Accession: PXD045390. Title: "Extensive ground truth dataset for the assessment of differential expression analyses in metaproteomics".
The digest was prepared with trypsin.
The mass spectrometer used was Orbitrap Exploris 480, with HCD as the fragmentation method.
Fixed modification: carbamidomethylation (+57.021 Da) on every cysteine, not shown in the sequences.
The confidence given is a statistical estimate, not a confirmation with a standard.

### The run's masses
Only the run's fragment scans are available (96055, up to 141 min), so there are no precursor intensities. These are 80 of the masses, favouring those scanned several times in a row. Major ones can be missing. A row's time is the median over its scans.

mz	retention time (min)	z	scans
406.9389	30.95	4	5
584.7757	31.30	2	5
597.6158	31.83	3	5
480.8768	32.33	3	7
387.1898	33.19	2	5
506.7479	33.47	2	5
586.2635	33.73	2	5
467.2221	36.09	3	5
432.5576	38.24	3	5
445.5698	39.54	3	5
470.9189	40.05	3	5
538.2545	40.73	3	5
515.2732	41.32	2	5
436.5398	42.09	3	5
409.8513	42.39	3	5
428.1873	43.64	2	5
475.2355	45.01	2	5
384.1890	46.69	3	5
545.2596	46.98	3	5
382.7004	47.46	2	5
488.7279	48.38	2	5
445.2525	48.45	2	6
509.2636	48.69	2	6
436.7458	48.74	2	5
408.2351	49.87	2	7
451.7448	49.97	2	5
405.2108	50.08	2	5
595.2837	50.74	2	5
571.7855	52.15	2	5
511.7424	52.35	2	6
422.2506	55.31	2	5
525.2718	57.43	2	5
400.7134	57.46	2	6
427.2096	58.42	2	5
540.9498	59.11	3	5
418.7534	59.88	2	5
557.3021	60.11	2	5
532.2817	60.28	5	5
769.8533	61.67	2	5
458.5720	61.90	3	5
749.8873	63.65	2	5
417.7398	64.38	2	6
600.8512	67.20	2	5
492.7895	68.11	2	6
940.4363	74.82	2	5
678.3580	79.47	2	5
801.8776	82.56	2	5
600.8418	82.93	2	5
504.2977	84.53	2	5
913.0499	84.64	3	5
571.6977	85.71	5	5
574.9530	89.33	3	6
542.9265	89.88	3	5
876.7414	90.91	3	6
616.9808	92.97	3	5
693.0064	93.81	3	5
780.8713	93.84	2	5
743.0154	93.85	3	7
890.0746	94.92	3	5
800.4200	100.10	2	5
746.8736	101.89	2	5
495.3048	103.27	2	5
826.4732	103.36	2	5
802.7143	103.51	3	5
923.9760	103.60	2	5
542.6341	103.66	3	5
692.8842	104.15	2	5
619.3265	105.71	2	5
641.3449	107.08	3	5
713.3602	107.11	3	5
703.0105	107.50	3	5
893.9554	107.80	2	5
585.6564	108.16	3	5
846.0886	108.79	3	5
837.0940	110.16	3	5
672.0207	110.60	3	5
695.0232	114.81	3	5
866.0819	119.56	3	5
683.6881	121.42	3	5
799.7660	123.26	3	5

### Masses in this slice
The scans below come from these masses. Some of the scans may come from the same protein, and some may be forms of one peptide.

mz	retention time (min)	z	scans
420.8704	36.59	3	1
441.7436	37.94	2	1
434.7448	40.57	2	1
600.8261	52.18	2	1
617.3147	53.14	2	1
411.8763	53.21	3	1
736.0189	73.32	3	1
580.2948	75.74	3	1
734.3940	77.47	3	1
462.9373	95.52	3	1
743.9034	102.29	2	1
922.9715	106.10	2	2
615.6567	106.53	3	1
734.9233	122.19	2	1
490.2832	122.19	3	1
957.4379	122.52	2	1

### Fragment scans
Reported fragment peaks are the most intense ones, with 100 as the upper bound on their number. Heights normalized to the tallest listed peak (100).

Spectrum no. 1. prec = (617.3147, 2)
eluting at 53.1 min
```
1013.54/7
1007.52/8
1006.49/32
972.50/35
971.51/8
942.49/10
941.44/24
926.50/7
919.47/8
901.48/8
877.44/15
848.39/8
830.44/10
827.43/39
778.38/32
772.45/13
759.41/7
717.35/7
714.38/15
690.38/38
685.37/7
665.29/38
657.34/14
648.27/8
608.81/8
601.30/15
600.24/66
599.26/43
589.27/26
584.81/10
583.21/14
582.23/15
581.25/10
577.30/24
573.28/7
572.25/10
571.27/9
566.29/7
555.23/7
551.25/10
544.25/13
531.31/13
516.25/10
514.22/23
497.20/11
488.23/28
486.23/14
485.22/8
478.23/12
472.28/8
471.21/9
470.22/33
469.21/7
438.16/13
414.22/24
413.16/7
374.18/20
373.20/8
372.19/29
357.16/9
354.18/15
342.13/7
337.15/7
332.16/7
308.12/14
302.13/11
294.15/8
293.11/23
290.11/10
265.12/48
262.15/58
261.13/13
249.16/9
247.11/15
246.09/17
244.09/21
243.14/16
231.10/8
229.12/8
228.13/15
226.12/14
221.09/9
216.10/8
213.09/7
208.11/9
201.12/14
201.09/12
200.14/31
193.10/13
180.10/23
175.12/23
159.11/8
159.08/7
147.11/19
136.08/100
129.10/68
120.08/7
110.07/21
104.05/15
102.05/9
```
Annotated peaks:
| m/z | ion |
|---|---|
| 110.07 | immonium H |
| 136.08 | immonium Y |
| 175.12 | y1 |
| 193.10 | a2 |
| 221.09 | b2 |
| 262.15 | y2 |
| 290.11 | b3-18 |
| 308.12 | b3 |
| 414.22 | y7^2 |
| 478.23 | y4 |
| 516.25 | a5 |
| 544.25 | b5 |
| 577.30 | y5 |
| 657.34 | b6 |
| 690.38 | y6 |
| 827.43 | y7 |
| 926.50 | y8 |
| 1013.54 | y9 |
Possible peptides:
#1 GYSVHLVTDSR, 0.99
Likely also present: EYYLNEQM[Oxidation]K, charge 2, m/z 617.27; its peaks: y1 147.11, b2 293.11, y2 294.15, y4 551.25, y5 665.29, y6 778.38, y7 941.44

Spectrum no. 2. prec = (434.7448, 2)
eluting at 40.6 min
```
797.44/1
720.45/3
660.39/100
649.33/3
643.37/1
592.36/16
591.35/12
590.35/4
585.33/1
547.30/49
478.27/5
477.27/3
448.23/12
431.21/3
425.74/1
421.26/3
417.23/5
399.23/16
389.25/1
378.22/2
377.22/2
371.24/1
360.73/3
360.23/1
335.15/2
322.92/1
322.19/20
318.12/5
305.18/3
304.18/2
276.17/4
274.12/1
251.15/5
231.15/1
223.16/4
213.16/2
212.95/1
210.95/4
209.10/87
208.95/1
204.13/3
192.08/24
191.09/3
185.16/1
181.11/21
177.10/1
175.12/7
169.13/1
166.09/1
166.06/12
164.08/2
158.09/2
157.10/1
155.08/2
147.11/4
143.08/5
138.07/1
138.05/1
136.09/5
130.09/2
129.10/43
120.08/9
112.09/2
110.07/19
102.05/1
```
Annotated peaks:
| m/z | ion |
|---|---|
| 110.07 | immonium H |
| 112.09 | immonium R-17 |
| 158.09 | y1-17 |
| 175.12 | y1 |
| 181.11 | a2 |
| 185.16 | int. LV-28 |
| 209.10 | b2 |
| 213.16 | int. LV |
| 223.16 | int. HL-28 |
| 251.15 | int. HL |
| 274.12 | int. IC |
| 304.18 | b3-18 |
| 318.12 | y2-17 |
| 322.19 | b3 |
| 335.15 | y2 |
| 399.23 | y6^2 |
| 421.26 | b4 |
| 425.74 | prec-18^2 |
| 431.21 | y3-17 |
| 448.23 | y3 |
| 547.30 | y4 |
| 660.39 | y5 |
| 797.44 | y6 |
Possible peptides:
#1 AHLVICR, 0.99
Likely also present: FKITATGK, charge 2, m/z 433.26; its peaks: y1 147.11, y2 204.13, b2 276.17, y3 305.18, b3 389.25, y5 477.27, y6 590.35

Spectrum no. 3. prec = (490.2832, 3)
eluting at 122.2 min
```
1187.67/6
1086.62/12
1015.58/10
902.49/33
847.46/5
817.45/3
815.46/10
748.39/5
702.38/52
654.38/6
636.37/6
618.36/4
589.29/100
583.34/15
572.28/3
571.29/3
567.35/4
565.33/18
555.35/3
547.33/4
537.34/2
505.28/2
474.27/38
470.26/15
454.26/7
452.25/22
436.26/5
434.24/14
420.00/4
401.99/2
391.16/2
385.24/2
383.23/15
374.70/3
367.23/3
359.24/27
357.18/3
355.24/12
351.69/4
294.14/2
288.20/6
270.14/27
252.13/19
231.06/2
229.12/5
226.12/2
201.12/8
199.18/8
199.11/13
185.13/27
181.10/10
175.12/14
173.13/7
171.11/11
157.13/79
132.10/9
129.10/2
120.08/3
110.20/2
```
Annotated peaks:
| m/z | ion |
|---|---|
| 157.13 | a2 |
| 171.11 | int. PT-28 |
| 173.13 | int. IS-28 |
| 175.12 | y1 |
| 181.10 | int. PT-18 |
| 185.13 | b2 |
| 199.11 | int. PT |
| 201.12 | int. IS |
| 229.12 | int. LD |
| 231.06 | int. DD |
| 252.13 | int. PTA-18 |
| 270.14 | int. PTA |
| 288.20 | y2 |
| 351.69 | y6^2 |
| 355.24 | a4 |
| 359.24 | y3 |
| 383.23 | b4 |
| 385.24 | int. AISL |
| 436.26 | b5-18 |
| 454.26 | b5 |
| 470.26 | int. PTAIS |
| 474.27 | y4 |
| 567.35 | b6 |
| 583.34 | int. PTAISL |
| 589.29 | y5 |
| 636.37 | b7-18 |
| 654.38 | b7 |
| 702.38 | y6 |
| 815.46 | y7 |
| 902.49 | y8 |
| 1015.58 | y9 |
| 1086.62 | y10 |
| 1187.67 | y11 |
Possible peptides:
#1 ALPTAISLLDDALR, 0.99

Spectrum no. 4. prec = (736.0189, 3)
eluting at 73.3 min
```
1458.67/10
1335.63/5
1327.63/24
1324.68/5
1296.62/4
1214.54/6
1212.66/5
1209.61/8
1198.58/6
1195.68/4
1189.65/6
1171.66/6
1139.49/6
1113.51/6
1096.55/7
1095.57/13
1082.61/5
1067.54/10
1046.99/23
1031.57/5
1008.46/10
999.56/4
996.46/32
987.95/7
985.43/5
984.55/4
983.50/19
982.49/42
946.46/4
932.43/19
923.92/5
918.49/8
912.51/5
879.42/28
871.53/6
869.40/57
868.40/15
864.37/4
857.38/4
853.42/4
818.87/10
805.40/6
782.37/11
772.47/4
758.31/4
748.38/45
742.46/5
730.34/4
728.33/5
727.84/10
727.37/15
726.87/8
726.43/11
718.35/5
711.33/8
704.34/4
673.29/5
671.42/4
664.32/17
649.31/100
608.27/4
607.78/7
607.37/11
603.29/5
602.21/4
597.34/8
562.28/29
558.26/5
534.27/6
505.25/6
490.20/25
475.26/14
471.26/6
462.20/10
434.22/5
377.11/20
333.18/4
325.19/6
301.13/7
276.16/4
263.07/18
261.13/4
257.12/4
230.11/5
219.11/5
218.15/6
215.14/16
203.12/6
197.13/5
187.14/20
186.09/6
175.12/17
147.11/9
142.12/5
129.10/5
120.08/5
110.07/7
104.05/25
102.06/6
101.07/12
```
Annotated peaks:
| m/z | ion |
|---|---|
| 101.07 | immonium Q |
| 102.06 | immonium E |
| 104.05 | immonium M |
| 175.12 | y1 |
| 187.14 | a2 |
| 197.13 | b2-18 |
| 215.14 | b2 |
| 230.11 | int. TQ |
| 257.12 | int. QQ |
| 471.26 | b4 |
| 505.25 | y4 |
| 562.28 | y5 |
| 649.31 | y6 |
| 664.32 | b11^2 |
| 726.43 | b6 |
| 730.34 | prec-17^3 |
| 748.38 | y7 |
| 818.87 | y14^2 |
| 868.40 | y15^2 |
| 879.42 | y8 |
| 923.92 | y16-17^2 |
| 932.43 | y16^2 |
| 987.95 | y17-17^2 |
| 996.46 | y17^2 |
| 1008.46 | y9 |
| 1046.99 | y18^2 |
| 1067.54 | b9 |
| 1139.49 | y10 |
| 1198.58 | b10 |
| 1327.63 | b11 |
| 1458.67 | b12 |
Possible peptides:
#1 ITQQVRPEDMEMVSGCVAR, 0.99
Likely also present: M[Oxidation]DNLLSANYTDAK, charge 2, m/z 736.34; its peaks: y1 147.11, y2 218.15, b2 263.07, y3 333.18, b3 377.11, y4 434.22, b4 490.20, y6 711.33, y7 782.37, y8 869.40, y9 982.49, y10 1095.57, y11 1209.61

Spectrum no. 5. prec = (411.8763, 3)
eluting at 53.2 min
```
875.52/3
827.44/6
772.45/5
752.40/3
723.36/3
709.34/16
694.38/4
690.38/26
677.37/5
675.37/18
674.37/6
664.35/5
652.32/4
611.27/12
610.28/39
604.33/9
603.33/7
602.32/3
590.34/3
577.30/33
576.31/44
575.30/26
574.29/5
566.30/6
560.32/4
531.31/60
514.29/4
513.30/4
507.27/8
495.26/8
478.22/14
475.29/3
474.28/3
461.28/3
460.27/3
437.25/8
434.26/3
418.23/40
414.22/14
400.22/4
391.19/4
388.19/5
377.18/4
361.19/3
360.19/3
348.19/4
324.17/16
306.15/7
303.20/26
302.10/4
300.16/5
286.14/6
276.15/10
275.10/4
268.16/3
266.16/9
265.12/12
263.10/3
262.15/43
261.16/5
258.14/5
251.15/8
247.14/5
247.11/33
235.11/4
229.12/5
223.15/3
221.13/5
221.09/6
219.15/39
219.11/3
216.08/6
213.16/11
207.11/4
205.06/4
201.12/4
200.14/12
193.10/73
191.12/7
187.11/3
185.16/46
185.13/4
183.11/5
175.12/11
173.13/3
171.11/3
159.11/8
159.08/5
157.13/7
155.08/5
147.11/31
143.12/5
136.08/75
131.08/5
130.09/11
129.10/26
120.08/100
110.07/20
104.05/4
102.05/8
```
The same neutral mass as scan 1, at another charge and at about the same time. The peaks in common include scan 1's b2, y1, y2, y4, y5, y6, y7 and y7^2.
Annotated peaks:
| m/z | ion |
|---|---|
| 110.07 | immonium H |
| 136.08 | immonium Y |
| 175.12 | y1 |
| 193.10 | a2 |
| 221.09 | b2 |
| 262.15 | y2 |
| 306.15 | int. SVH-18 |
| 324.17 | int. SVH |
| 377.18 | y3 |
| 414.22 | y7^2 |
| 437.25 | int. SVHL |
| 478.22 | y4 |
| 507.27 | y9^2 |
| 577.30 | y5 |
| 690.38 | y6 |
| 827.44 | y7 |
Possible peptides:
#1 GYSVHLVTDSR, 0.90

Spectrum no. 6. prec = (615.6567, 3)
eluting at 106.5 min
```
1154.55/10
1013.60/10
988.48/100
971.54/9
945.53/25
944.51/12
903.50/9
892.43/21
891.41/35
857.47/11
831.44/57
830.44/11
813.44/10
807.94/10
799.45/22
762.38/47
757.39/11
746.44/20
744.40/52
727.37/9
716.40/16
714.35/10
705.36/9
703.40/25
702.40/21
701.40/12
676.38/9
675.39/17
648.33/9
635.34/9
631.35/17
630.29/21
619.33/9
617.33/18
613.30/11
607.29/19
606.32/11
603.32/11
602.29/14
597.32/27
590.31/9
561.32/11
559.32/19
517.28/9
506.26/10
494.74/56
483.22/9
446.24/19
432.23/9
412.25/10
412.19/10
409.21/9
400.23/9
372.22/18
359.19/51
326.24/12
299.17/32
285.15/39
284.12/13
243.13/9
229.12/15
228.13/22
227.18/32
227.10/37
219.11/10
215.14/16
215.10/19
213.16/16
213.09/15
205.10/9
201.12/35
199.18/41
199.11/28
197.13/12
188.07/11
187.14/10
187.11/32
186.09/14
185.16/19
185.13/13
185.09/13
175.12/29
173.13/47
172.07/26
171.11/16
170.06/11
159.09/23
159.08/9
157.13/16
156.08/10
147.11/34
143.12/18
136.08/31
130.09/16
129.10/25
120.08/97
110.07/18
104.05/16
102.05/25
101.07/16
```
Annotated peaks:
| m/z | ion |
|---|---|
| 101.07 | immonium Q |
| 102.05 | immonium E |
| 120.08 | immonium F |
| 129.10 | y1-18 |
| 130.09 | y1-17 |
| 147.11 | y1 |
| 186.09 | int. AGG |
| 228.13 | b2 |
| 284.12 | int. PEG |
| 299.17 | b3 |
| 359.19 | y3 |
| 412.19 | int. PEGGA |
| 412.25 | b4 |
| 483.22 | int. PEGGAA |
| 494.74 | y10^2 |
| 506.26 | y4 |
| 648.33 | y6 |
| 705.36 | y7 |
| 716.40 | a8 |
| 727.37 | b8-17 |
| 744.40 | b8 |
| 762.38 | y8 |
| 891.41 | y9 |
| 988.48 | y10 |
Possible peptides:
#1 VQAIAGGFLPEGGAAFPDK, 0.99
Likely also present: GNLLEAAIEAAR, charge 2, m/z 614.34; its peaks: b2 172.07, y1 175.12, b3 285.15, y4 446.24, y5 559.32, y8 830.44

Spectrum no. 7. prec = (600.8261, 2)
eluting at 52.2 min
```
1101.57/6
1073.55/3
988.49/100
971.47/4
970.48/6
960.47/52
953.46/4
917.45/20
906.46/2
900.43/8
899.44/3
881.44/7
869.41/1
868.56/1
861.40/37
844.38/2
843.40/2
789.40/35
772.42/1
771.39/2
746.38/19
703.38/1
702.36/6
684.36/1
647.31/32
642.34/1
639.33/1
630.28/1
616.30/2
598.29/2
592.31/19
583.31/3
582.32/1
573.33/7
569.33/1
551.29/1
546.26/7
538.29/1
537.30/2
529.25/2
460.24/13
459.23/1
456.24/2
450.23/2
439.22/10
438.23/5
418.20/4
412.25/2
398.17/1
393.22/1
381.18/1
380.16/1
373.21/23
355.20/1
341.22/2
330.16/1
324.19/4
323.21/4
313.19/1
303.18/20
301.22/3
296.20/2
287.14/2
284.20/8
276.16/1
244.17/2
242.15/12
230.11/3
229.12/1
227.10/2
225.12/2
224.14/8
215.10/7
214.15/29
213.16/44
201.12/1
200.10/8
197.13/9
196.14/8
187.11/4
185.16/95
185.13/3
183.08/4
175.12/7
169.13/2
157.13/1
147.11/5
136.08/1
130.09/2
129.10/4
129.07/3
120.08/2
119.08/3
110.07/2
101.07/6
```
Annotated peaks:
| m/z | ion |
|---|---|
| 101.07 | immonium Q |
| 129.10 | y1-18 |
| 130.09 | y1-17 |
| 147.11 | y1 |
| 157.13 | int. IA-28 |
| 185.13 | int. IA |
| 185.16 | a2 |
| 200.10 | int. AQ |
| 201.12 | int. LS |
| 213.16 | b2 |
| 227.10 | int. PE |
| 284.20 | b3 |
| 287.14 | int. AQS |
| 313.19 | int. IAQ |
| 330.16 | int. SEL |
| 355.20 | y3-18 |
| 373.21 | y3 |
| 412.25 | b4 |
| 450.23 | y8-18^2 |
| 459.23 | y8^2 |
| 460.24 | y4 |
| 551.29 | y10^2 |
| 573.33 | y5 |
| 592.31 | prec-17^2 |
| 684.36 | y6-18 |
| 702.36 | y6 |
| 771.39 | y7-18 |
| 789.40 | y7 |
| 899.44 | y8-18 |
| 900.43 | y8-17 |
| 917.45 | y8 |
| 970.48 | y9-18 |
| 971.47 | y9-17 |
| 988.49 | y9 |
| 1101.57 | y10 |
Possible peptides:
#1 VIAQSELSPEK, 0.99
Likely also present: QIVDVTQDQR, charge 2, m/z 601.31; its peaks: y1 175.12, b2 242.15, y2 303.18, b3 341.22, y3 418.20, b4 456.24, y4 546.26, y5 647.31, y6 746.38, y7 861.40, y8 960.47, y9 1073.55

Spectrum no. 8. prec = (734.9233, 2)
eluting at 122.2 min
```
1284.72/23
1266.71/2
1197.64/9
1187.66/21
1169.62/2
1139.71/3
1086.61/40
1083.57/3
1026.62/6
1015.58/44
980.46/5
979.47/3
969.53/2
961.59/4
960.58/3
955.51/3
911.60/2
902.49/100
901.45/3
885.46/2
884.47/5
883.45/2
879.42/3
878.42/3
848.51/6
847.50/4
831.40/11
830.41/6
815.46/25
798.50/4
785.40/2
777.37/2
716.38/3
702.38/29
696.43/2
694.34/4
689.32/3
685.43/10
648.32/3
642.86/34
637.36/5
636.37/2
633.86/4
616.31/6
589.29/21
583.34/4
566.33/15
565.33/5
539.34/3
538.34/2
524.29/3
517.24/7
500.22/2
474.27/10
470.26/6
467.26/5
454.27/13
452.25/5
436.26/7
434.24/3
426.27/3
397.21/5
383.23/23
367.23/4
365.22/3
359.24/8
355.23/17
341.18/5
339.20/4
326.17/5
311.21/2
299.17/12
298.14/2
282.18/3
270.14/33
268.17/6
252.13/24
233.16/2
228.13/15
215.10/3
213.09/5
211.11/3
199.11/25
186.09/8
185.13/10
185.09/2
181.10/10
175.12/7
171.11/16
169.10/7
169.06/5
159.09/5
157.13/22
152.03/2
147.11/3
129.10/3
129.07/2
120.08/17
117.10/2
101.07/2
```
The same neutral mass as scan 3, at another charge and at about the same time. Shared peaks include that scan's y4, y5, y6, y7, y8, y9, y10 and y11.
Annotated peaks:
| m/z | ion |
|---|---|
| 157.13 | a2 |
| 171.11 | int. PT-28 |
| 175.12 | y1 |
| 181.10 | int. PT-18 |
| 185.13 | b2 |
| 199.11 | int. PT |
| 252.13 | int. PTA-18 |
| 270.14 | int. PTA |
| 282.18 | b3 |
| 355.23 | a4 |
| 359.24 | y3 |
| 365.22 | b4-18 |
| 383.23 | b4 |
| 426.27 | a5 |
| 436.26 | b5-18 |
| 454.27 | b5 |
| 470.26 | int. PTAIS |
| 474.27 | y4 |
| 583.34 | int. PTAISL |
| 589.29 | y5 |
| 633.86 | y12-18^2 |
| 636.37 | b7-18 |
| 642.86 | y12^2 |
| 702.38 | y6 |
| 815.46 | y7 |
| 902.49 | y8 |
| 1015.58 | y9 |
| 1086.61 | y10 |
| 1187.66 | y11 |
| 1266.71 | y12-18 |
| 1284.72 | y12 |
Possible peptides:
#1 ALPTAISLLDDALR, 0.99
Likely also present: GQPDIAPEAWIDLLPDVVKK, charge 3, m/z 735.41; its peaks: y1 147.11, b2 186.09, y6 685.43, b9 879.42, y8 911.60, y9 1026.62, y10 1139.71

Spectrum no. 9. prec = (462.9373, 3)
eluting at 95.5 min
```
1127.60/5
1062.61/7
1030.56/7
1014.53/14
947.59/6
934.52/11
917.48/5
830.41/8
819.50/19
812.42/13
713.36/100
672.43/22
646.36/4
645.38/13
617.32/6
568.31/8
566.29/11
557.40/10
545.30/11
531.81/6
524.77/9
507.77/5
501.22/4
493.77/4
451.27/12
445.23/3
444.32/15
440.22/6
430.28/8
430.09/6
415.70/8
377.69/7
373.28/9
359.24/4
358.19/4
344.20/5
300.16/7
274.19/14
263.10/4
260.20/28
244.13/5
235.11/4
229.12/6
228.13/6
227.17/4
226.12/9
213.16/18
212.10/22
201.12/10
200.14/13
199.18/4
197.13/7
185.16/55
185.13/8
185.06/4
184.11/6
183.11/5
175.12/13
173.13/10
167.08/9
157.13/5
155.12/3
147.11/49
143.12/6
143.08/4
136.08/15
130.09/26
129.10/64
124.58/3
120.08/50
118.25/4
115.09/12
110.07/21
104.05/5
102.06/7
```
Annotated peaks:
| m/z | ion |
|---|---|
| 120.08 | immonium F |
| 129.10 | y1-18 |
| 130.09 | y1-17 |
| 147.11 | y1 |
| 184.11 | a2 |
| 212.10 | b2 |
| 260.20 | y2 |
| 300.16 | int. DIA |
| 358.19 | b6^2 |
| 373.28 | y3 |
| 415.70 | b7^2 |
| 440.22 | b4 |
| 444.32 | y4 |
| 507.77 | b9^2 |
| 531.81 | y9^2 |
| 557.40 | y5 |
| 568.31 | b5 |
| 645.38 | y11^2 |
| 672.43 | y6 |
| 819.50 | y7 |
| 830.41 | b7 |
| 947.59 | y8 |
| 1014.53 | b9 |
| 1062.61 | y9 |
| 1127.60 | b10 |
Possible peptides:
#1 PNLDKFDIAILK, 0.99

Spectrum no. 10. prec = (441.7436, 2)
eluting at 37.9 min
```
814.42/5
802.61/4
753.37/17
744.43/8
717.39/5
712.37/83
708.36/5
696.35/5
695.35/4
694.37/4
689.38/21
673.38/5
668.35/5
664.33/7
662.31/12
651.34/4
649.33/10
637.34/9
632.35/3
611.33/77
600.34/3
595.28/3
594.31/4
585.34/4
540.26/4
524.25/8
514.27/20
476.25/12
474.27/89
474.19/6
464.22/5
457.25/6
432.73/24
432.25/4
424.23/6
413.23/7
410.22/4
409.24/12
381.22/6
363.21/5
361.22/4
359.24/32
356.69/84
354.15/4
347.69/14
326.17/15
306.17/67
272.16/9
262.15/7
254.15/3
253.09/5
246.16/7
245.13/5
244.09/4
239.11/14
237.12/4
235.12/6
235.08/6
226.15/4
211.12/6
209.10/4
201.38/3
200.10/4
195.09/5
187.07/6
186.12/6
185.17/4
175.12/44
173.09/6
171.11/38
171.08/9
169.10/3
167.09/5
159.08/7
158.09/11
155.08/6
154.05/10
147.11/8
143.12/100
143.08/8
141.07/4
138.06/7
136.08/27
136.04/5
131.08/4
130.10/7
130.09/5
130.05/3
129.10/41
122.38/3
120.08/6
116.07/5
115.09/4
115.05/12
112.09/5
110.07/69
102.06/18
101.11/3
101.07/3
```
Annotated peaks:
| m/z | ion |
|---|---|
| 110.07 | immonium H |
| 112.09 | immonium R-17 |
| 143.12 | a2 |
| 158.09 | y1-17 |
| 171.11 | b2 |
| 175.12 | y1 |
| 211.12 | int. TH-28 |
| 239.11 | int. TH |
| 246.16 | y2 |
| 253.09 | int. HD |
| 254.15 | b3-18 |
| 272.16 | b3 |
| 306.17 | y5^2 |
| 347.69 | y6-18^2 |
| 356.69 | y6^2 |
| 359.24 | y3 |
| 413.23 | y7^2 |
| 432.73 | prec-18^2 |
| 474.27 | y4 |
| 524.25 | b5 |
| 594.31 | y5-17 |
| 611.33 | y5 |
| 694.37 | y6-18 |
| 695.35 | y6-17 |
| 708.36 | b7 |
| 712.37 | y6 |
Possible peptides:
#1 GLTHDLAR, 0.99
Likely also present: GGEYTYHGPGQR, charge 3, m/z 441.20; its peaks: b2 115.05, b3 244.09, y4 457.25, y5 514.27, y6 651.34

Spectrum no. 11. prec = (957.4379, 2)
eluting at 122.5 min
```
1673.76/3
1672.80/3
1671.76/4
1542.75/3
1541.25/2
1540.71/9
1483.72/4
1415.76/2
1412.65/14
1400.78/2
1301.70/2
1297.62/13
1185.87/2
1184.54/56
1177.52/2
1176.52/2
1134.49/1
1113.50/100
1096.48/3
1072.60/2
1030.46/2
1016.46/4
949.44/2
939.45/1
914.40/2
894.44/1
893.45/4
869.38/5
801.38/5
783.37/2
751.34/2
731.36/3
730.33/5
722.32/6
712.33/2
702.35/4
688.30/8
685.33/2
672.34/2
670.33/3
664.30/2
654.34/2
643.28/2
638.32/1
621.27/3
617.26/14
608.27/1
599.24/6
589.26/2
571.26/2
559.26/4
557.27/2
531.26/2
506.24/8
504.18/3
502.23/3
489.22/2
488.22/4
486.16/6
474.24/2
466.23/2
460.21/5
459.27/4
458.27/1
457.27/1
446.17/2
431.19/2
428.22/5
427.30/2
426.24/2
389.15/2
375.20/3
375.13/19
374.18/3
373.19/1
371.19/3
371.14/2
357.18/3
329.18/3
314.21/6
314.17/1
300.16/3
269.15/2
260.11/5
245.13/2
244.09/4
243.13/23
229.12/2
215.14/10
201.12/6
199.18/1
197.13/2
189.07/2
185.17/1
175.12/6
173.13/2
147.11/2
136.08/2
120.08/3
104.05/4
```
Annotated peaks:
| m/z | ion |
|---|---|
| 104.05 | immonium M |
| 120.08 | immonium F |
| 175.12 | y1 |
| 189.07 | int. MG |
| 201.12 | int. DI-28 |
| 215.14 | a2 |
| 229.12 | int. DI |
| 243.13 | b2 |
| 244.09 | int. GAD |
| 245.13 | int. PF |
| 260.11 | int. MGA |
| 300.16 | int. ADI |
| 357.18 | int. GADI |
| 371.19 | int. ADIA |
| 374.18 | b3 |
| 375.13 | int. MGAD |
| 375.20 | y3 |
| 389.15 | int. EMGA |
| 431.19 | b4 |
| 474.24 | a5 |
| 488.22 | y4-18 |
| 489.22 | y4-17 |
| 502.23 | b5 |
| 506.24 | y4 |
| 589.26 | a6 |
| 608.27 | int. PFFTD |
| 617.26 | b6 |
| 621.27 | y5 |
| 712.33 | b7-18 |
| 722.32 | y6 |
| 730.33 | b7 |
| 783.37 | b8-18 |
| 801.38 | b8 |
| 869.38 | y7 |
| 1016.46 | y8 |
| 1096.48 | y9-17 |
| 1113.50 | y9 |
| 1184.54 | y10 |
| 1297.62 | y11 |
| 1412.65 | y12 |
| 1540.71 | y14 |
| 1671.76 | y15 |
Possible peptides:
#1 LEMGADIAPFFTDMAER, 0.99

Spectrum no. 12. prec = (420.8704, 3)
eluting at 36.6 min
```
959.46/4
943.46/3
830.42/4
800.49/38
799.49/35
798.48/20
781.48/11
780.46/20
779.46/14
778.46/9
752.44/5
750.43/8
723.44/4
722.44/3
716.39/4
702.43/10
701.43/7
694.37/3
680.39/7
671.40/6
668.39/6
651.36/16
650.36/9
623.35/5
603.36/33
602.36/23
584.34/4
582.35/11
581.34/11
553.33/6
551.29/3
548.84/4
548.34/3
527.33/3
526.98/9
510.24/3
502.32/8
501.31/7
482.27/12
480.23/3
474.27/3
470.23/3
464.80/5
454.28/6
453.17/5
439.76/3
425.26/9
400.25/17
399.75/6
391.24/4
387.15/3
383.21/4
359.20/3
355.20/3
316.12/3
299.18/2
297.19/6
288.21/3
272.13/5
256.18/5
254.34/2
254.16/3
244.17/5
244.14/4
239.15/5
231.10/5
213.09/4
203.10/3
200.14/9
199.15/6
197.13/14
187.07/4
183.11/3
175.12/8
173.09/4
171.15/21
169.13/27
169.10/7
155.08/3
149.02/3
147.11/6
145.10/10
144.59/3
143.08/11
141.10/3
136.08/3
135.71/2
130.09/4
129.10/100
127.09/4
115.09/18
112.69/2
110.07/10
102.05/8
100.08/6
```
Annotated peaks:
| m/z | ion |
|---|---|
| 102.05 | immonium E |
| 110.07 | immonium H |
| 136.08 | immonium Y |
| 145.10 | a2 |
| 155.08 | b2-18 |
| 173.09 | b2 |
| 175.12 | y1 |
| 288.21 | y2 |
| 425.26 | y3 |
| 480.23 | y7^2 |
| 553.33 | y4 |
| 716.39 | y5 |
| 830.42 | y6 |
| 959.46 | y7 |
Possible peptides:
#1 ATEENYQHLR, 0.90
Likely also present: VVRPEPAKPVTTRPK, charge 4, m/z 419.51; its peaks: y1 147.11, b2 199.15, y2 244.17, y4 501.31, b5 581.34, y5 602.36, y6 701.43, y7 798.48

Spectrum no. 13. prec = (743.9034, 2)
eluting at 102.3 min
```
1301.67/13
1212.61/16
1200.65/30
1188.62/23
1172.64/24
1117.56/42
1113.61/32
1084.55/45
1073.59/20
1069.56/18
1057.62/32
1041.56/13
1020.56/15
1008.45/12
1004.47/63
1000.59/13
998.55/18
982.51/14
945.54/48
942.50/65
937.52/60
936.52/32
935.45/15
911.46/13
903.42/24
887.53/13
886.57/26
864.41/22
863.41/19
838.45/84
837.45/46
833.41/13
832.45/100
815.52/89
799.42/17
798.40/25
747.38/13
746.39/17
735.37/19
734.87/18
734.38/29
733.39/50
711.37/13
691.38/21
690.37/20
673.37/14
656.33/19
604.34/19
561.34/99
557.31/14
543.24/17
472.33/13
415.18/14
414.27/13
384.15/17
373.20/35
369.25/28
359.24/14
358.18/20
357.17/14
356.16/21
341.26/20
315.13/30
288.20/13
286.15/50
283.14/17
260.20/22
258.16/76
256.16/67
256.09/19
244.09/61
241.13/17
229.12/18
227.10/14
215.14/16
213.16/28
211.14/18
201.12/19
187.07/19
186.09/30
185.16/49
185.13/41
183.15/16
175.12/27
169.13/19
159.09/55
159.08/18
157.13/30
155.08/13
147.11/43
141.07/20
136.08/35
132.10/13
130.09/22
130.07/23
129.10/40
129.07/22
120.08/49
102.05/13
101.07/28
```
Annotated peaks:
| m/z | ion |
|---|---|
| 102.05 | immonium E |
| 129.10 | y1-18 |
| 130.09 | y1-17 |
| 147.11 | y1 |
| 157.13 | a2 |
| 185.13 | b2 |
| 256.16 | b3 |
| 341.26 | a4 |
| 369.25 | b4 |
| 903.42 | y8 |
| 1004.47 | y9 |
| 1113.61 | b11 |
| 1117.56 | y10 |
| 1212.61 | y11-18 |
| 1301.67 | y12 |
Possible peptides:
#1 IAAILTAVMNDPEK selected as M+1, 0.90

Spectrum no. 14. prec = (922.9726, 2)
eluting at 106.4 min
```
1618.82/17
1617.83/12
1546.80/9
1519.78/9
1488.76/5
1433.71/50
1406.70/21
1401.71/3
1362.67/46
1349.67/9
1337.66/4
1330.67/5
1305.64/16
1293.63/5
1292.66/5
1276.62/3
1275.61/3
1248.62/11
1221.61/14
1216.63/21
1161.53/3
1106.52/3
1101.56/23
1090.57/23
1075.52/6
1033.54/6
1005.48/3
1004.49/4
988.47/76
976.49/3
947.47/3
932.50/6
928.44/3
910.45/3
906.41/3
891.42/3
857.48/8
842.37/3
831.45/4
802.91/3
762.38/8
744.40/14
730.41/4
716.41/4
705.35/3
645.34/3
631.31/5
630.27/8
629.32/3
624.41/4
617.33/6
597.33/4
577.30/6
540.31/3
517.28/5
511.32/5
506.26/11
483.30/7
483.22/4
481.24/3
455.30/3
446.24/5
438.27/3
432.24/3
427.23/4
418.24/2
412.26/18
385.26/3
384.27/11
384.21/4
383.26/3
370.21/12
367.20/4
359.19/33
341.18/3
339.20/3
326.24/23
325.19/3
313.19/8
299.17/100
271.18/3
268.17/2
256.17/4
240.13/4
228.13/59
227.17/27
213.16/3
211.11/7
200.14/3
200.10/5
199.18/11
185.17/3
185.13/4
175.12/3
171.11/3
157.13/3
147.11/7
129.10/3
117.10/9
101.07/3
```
Same neutral mass as scan 6, at another charge and at about the same time. The peaks in common include that scan's b8, y1, y3, y4, y7, y8, y9 and y10.
Annotated peaks:
| m/z | ion |
|---|---|
| 101.07 | immonium Q |
| 129.10 | y1-18 |
| 147.11 | y1 |
| 157.13 | int. AI-28 |
| 185.13 | int. AI |
| 200.10 | int. QA |
| 200.14 | a2 |
| 211.11 | b2-17 |
| 228.13 | b2 |
| 256.17 | int. AIA |
| 271.18 | a3 |
| 299.17 | b3 |
| 313.19 | int. QAI |
| 341.18 | y3-18 |
| 359.19 | y3 |
| 412.26 | b4 |
| 455.30 | a5 |
| 483.22 | int. PEGGAA |
| 483.30 | b5 |
| 506.26 | y4 |
| 540.31 | b6 |
| 577.30 | y5 |
| 597.33 | b7 |
| 631.31 | y6-17 |
| 705.35 | y7 |
| 716.41 | a8 |
| 744.40 | b8 |
| 762.38 | y8 |
| 857.48 | b9 |
| 891.42 | y9 |
| 988.47 | y10 |
| 1101.56 | y11 |
| 1248.62 | y12 |
| 1305.64 | y13 |
| 1362.67 | y14 |
| 1433.71 | y15 |
| 1546.80 | y16 |
| 1617.83 | y17 |
| 1618.82 | y17 iso1 |
Possible peptides:
#1 VQAIAGGFLPEGGAAFPDK, 0.90
Likely also present: IIVLGGAMGTTTLNADAVK, charge 2, m/z 923.01; its peaks: b2 227.17, b3 326.24, y4 432.24, y6 617.33, b7 624.41, y8 831.45, y9 932.50, y11 1090.57, y12 1221.61, y14 1349.67, y15 1406.70, y16 1519.78

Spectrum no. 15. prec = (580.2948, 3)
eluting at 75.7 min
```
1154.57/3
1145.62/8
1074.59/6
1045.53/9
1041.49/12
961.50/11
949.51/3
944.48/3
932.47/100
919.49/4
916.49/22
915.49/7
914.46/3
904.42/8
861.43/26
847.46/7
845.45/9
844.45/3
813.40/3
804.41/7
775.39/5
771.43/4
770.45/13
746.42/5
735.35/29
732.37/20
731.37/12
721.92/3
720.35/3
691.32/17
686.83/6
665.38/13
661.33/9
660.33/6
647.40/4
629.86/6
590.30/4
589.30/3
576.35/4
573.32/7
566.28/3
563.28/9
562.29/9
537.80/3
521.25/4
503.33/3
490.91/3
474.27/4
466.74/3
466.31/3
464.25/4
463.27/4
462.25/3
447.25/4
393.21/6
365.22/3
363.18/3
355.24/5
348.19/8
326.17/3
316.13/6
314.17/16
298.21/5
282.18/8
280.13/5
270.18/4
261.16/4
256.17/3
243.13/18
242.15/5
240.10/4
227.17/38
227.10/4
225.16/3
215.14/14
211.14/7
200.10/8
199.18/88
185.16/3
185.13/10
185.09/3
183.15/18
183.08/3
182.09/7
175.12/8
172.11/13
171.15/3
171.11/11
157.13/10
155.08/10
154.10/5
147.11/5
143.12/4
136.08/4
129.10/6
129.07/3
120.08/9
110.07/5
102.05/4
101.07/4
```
Annotated peaks:
| m/z | ion |
|---|---|
| 101.07 | immonium Q |
| 102.05 | immonium E |
| 110.07 | immonium H |
| 143.12 | a2 |
| 171.11 | b2 |
| 175.12 | y1 |
| 182.09 | y3^2 |
| 270.18 | b3 |
| 363.18 | y3 |
| 462.25 | y4 |
| 521.25 | y9^2 |
| 686.83 | y12^2 |
| 735.35 | y13^2 |
| 775.39 | y7 |
| 813.40 | y15^2 |
| 904.42 | y8 |
| 1041.49 | y9 |
| 1154.57 | y10 |
Possible peptides:
#1 LGVPSMIHEQNAVMGR, 0.70
#2 LGVPAM[Oxidation]IHEQNAVMGR, 0.20
More than one peptide fits the precursor and some of the fragments.
Likely also present: LIAGLEDVSGGK, charge 2, m/z 579.82; its peaks: y1 147.11, b2 227.17, y3 261.16, b3 298.21, y4 348.19, b4 355.24, y5 447.25, y7 691.32, y8 804.41, y9 861.43, y10 932.47

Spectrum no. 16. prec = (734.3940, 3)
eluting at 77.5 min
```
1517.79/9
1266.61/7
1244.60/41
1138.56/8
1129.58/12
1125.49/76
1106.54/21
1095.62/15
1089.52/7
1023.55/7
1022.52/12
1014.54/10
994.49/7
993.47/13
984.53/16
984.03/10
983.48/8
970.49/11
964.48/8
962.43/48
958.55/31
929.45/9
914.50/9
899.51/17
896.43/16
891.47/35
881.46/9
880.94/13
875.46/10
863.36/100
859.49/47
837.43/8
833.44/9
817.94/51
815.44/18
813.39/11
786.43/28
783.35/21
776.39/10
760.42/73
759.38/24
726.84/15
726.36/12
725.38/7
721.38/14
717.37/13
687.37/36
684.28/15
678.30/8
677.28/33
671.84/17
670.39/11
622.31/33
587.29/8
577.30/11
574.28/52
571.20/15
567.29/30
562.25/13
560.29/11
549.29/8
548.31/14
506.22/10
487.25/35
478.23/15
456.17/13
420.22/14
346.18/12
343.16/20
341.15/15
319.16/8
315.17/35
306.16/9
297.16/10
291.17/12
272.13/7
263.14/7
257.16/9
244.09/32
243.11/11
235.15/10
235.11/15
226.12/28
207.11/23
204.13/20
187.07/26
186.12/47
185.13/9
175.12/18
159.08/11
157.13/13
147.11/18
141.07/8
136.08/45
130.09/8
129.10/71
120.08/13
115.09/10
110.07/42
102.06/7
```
Annotated peaks:
| m/z | ion |
|---|---|
| 102.06 | immonium E |
| 110.07 | immonium H |
| 120.08 | immonium F |
| 129.10 | y1-18 |
| 130.09 | y1-17 |
| 136.08 | immonium Y |
| 147.11 | y1 |
| 207.11 | a2 |
| 235.11 | b2 |
| 257.16 | int. AGK |
| 291.17 | y3 |
| 420.22 | b4 |
| 548.31 | y11^2 |
| 549.29 | b5-18 |
| 567.29 | b5 |
| 622.31 | b11^2 |
| 671.84 | b12^2 |
| 717.37 | b7-18 |
| 721.38 | b13^2 |
| 725.38 | y14-17^2 |
| 760.42 | y8 |
| 817.94 | y16^2 |
| 859.49 | y9 |
| 891.47 | y17^2 |
| 958.55 | y10 |
| 984.03 | y19^2 |
| 984.53 | y19^2 iso1 |
| 993.47 | b9 |
| 1089.52 | b10-17 |
| 1095.62 | y11 |
| 1106.54 | b10 |
Possible peptides:
#1 YAGKFPAEEIHVVPSATIGSK, 0.98
Likely also present: GEGVYVWDTDGNR, charge 2, m/z 734.32; its peaks: y1 175.12, b2 187.07, b3 244.09, b4 343.16, b5 506.22, y6 677.28, y7 863.36, y8 962.43, y9 1125.49

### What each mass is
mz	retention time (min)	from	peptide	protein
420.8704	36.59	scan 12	ATEENYQHLR	GntR family transcriptional regulator (Q1M3M7)
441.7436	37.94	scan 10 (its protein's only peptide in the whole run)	GLTHDLAR	Nodulin-related transmembrane protein (Q1MH05) (rests on one peptide)
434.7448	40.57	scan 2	AHLVICR	murG
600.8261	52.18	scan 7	VIAQSELSPEK	murG
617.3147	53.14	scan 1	GYSVHLVTDSR	murG
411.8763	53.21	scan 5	GYSVHLVTDSR	murG
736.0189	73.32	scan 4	ITQQVRPEDMEMVSGCVAR	murG
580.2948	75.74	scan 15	LGVPSMIHEQNAVMGR (uncertain)	murG, if the peptide is right
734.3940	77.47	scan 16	YAGKFPAEEIHVVPSATIGSK	murG
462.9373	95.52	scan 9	PNLDKFDIAILK	AsnC family transcriptional regulator (Q1MJA5)
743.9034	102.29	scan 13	IAAILTAVMNDPEK selected as M+1	murG
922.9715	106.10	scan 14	VQAIAGGFLPEGGAAFPDK	murG
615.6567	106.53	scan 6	VQAIAGGFLPEGGAAFPDK	murG
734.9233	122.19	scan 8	ALPTAISLLDDALR	murG
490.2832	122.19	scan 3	ALPTAISLLDDALR	murG
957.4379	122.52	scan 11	LEMGADIAPFFTDMAER	murG

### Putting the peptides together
- Scans 1, 2, 3, 4, 5, 6, 7, 8, 11, 13, 14 and 16: 9 peptides of UDP-N-acetylglucosamine--N-acetylmuramyl-(pentapeptide) pyrophosphoryl-undecaprenol N-acetylglucosamine transferase (murG, Q1ME33, Rhizobium johnstonii). These scans cover residues 31-41, 45-65, 138-156, 202-215, 220-255, 259-265 and 309-333 of its 374 residues. Scan 15 may belong here too.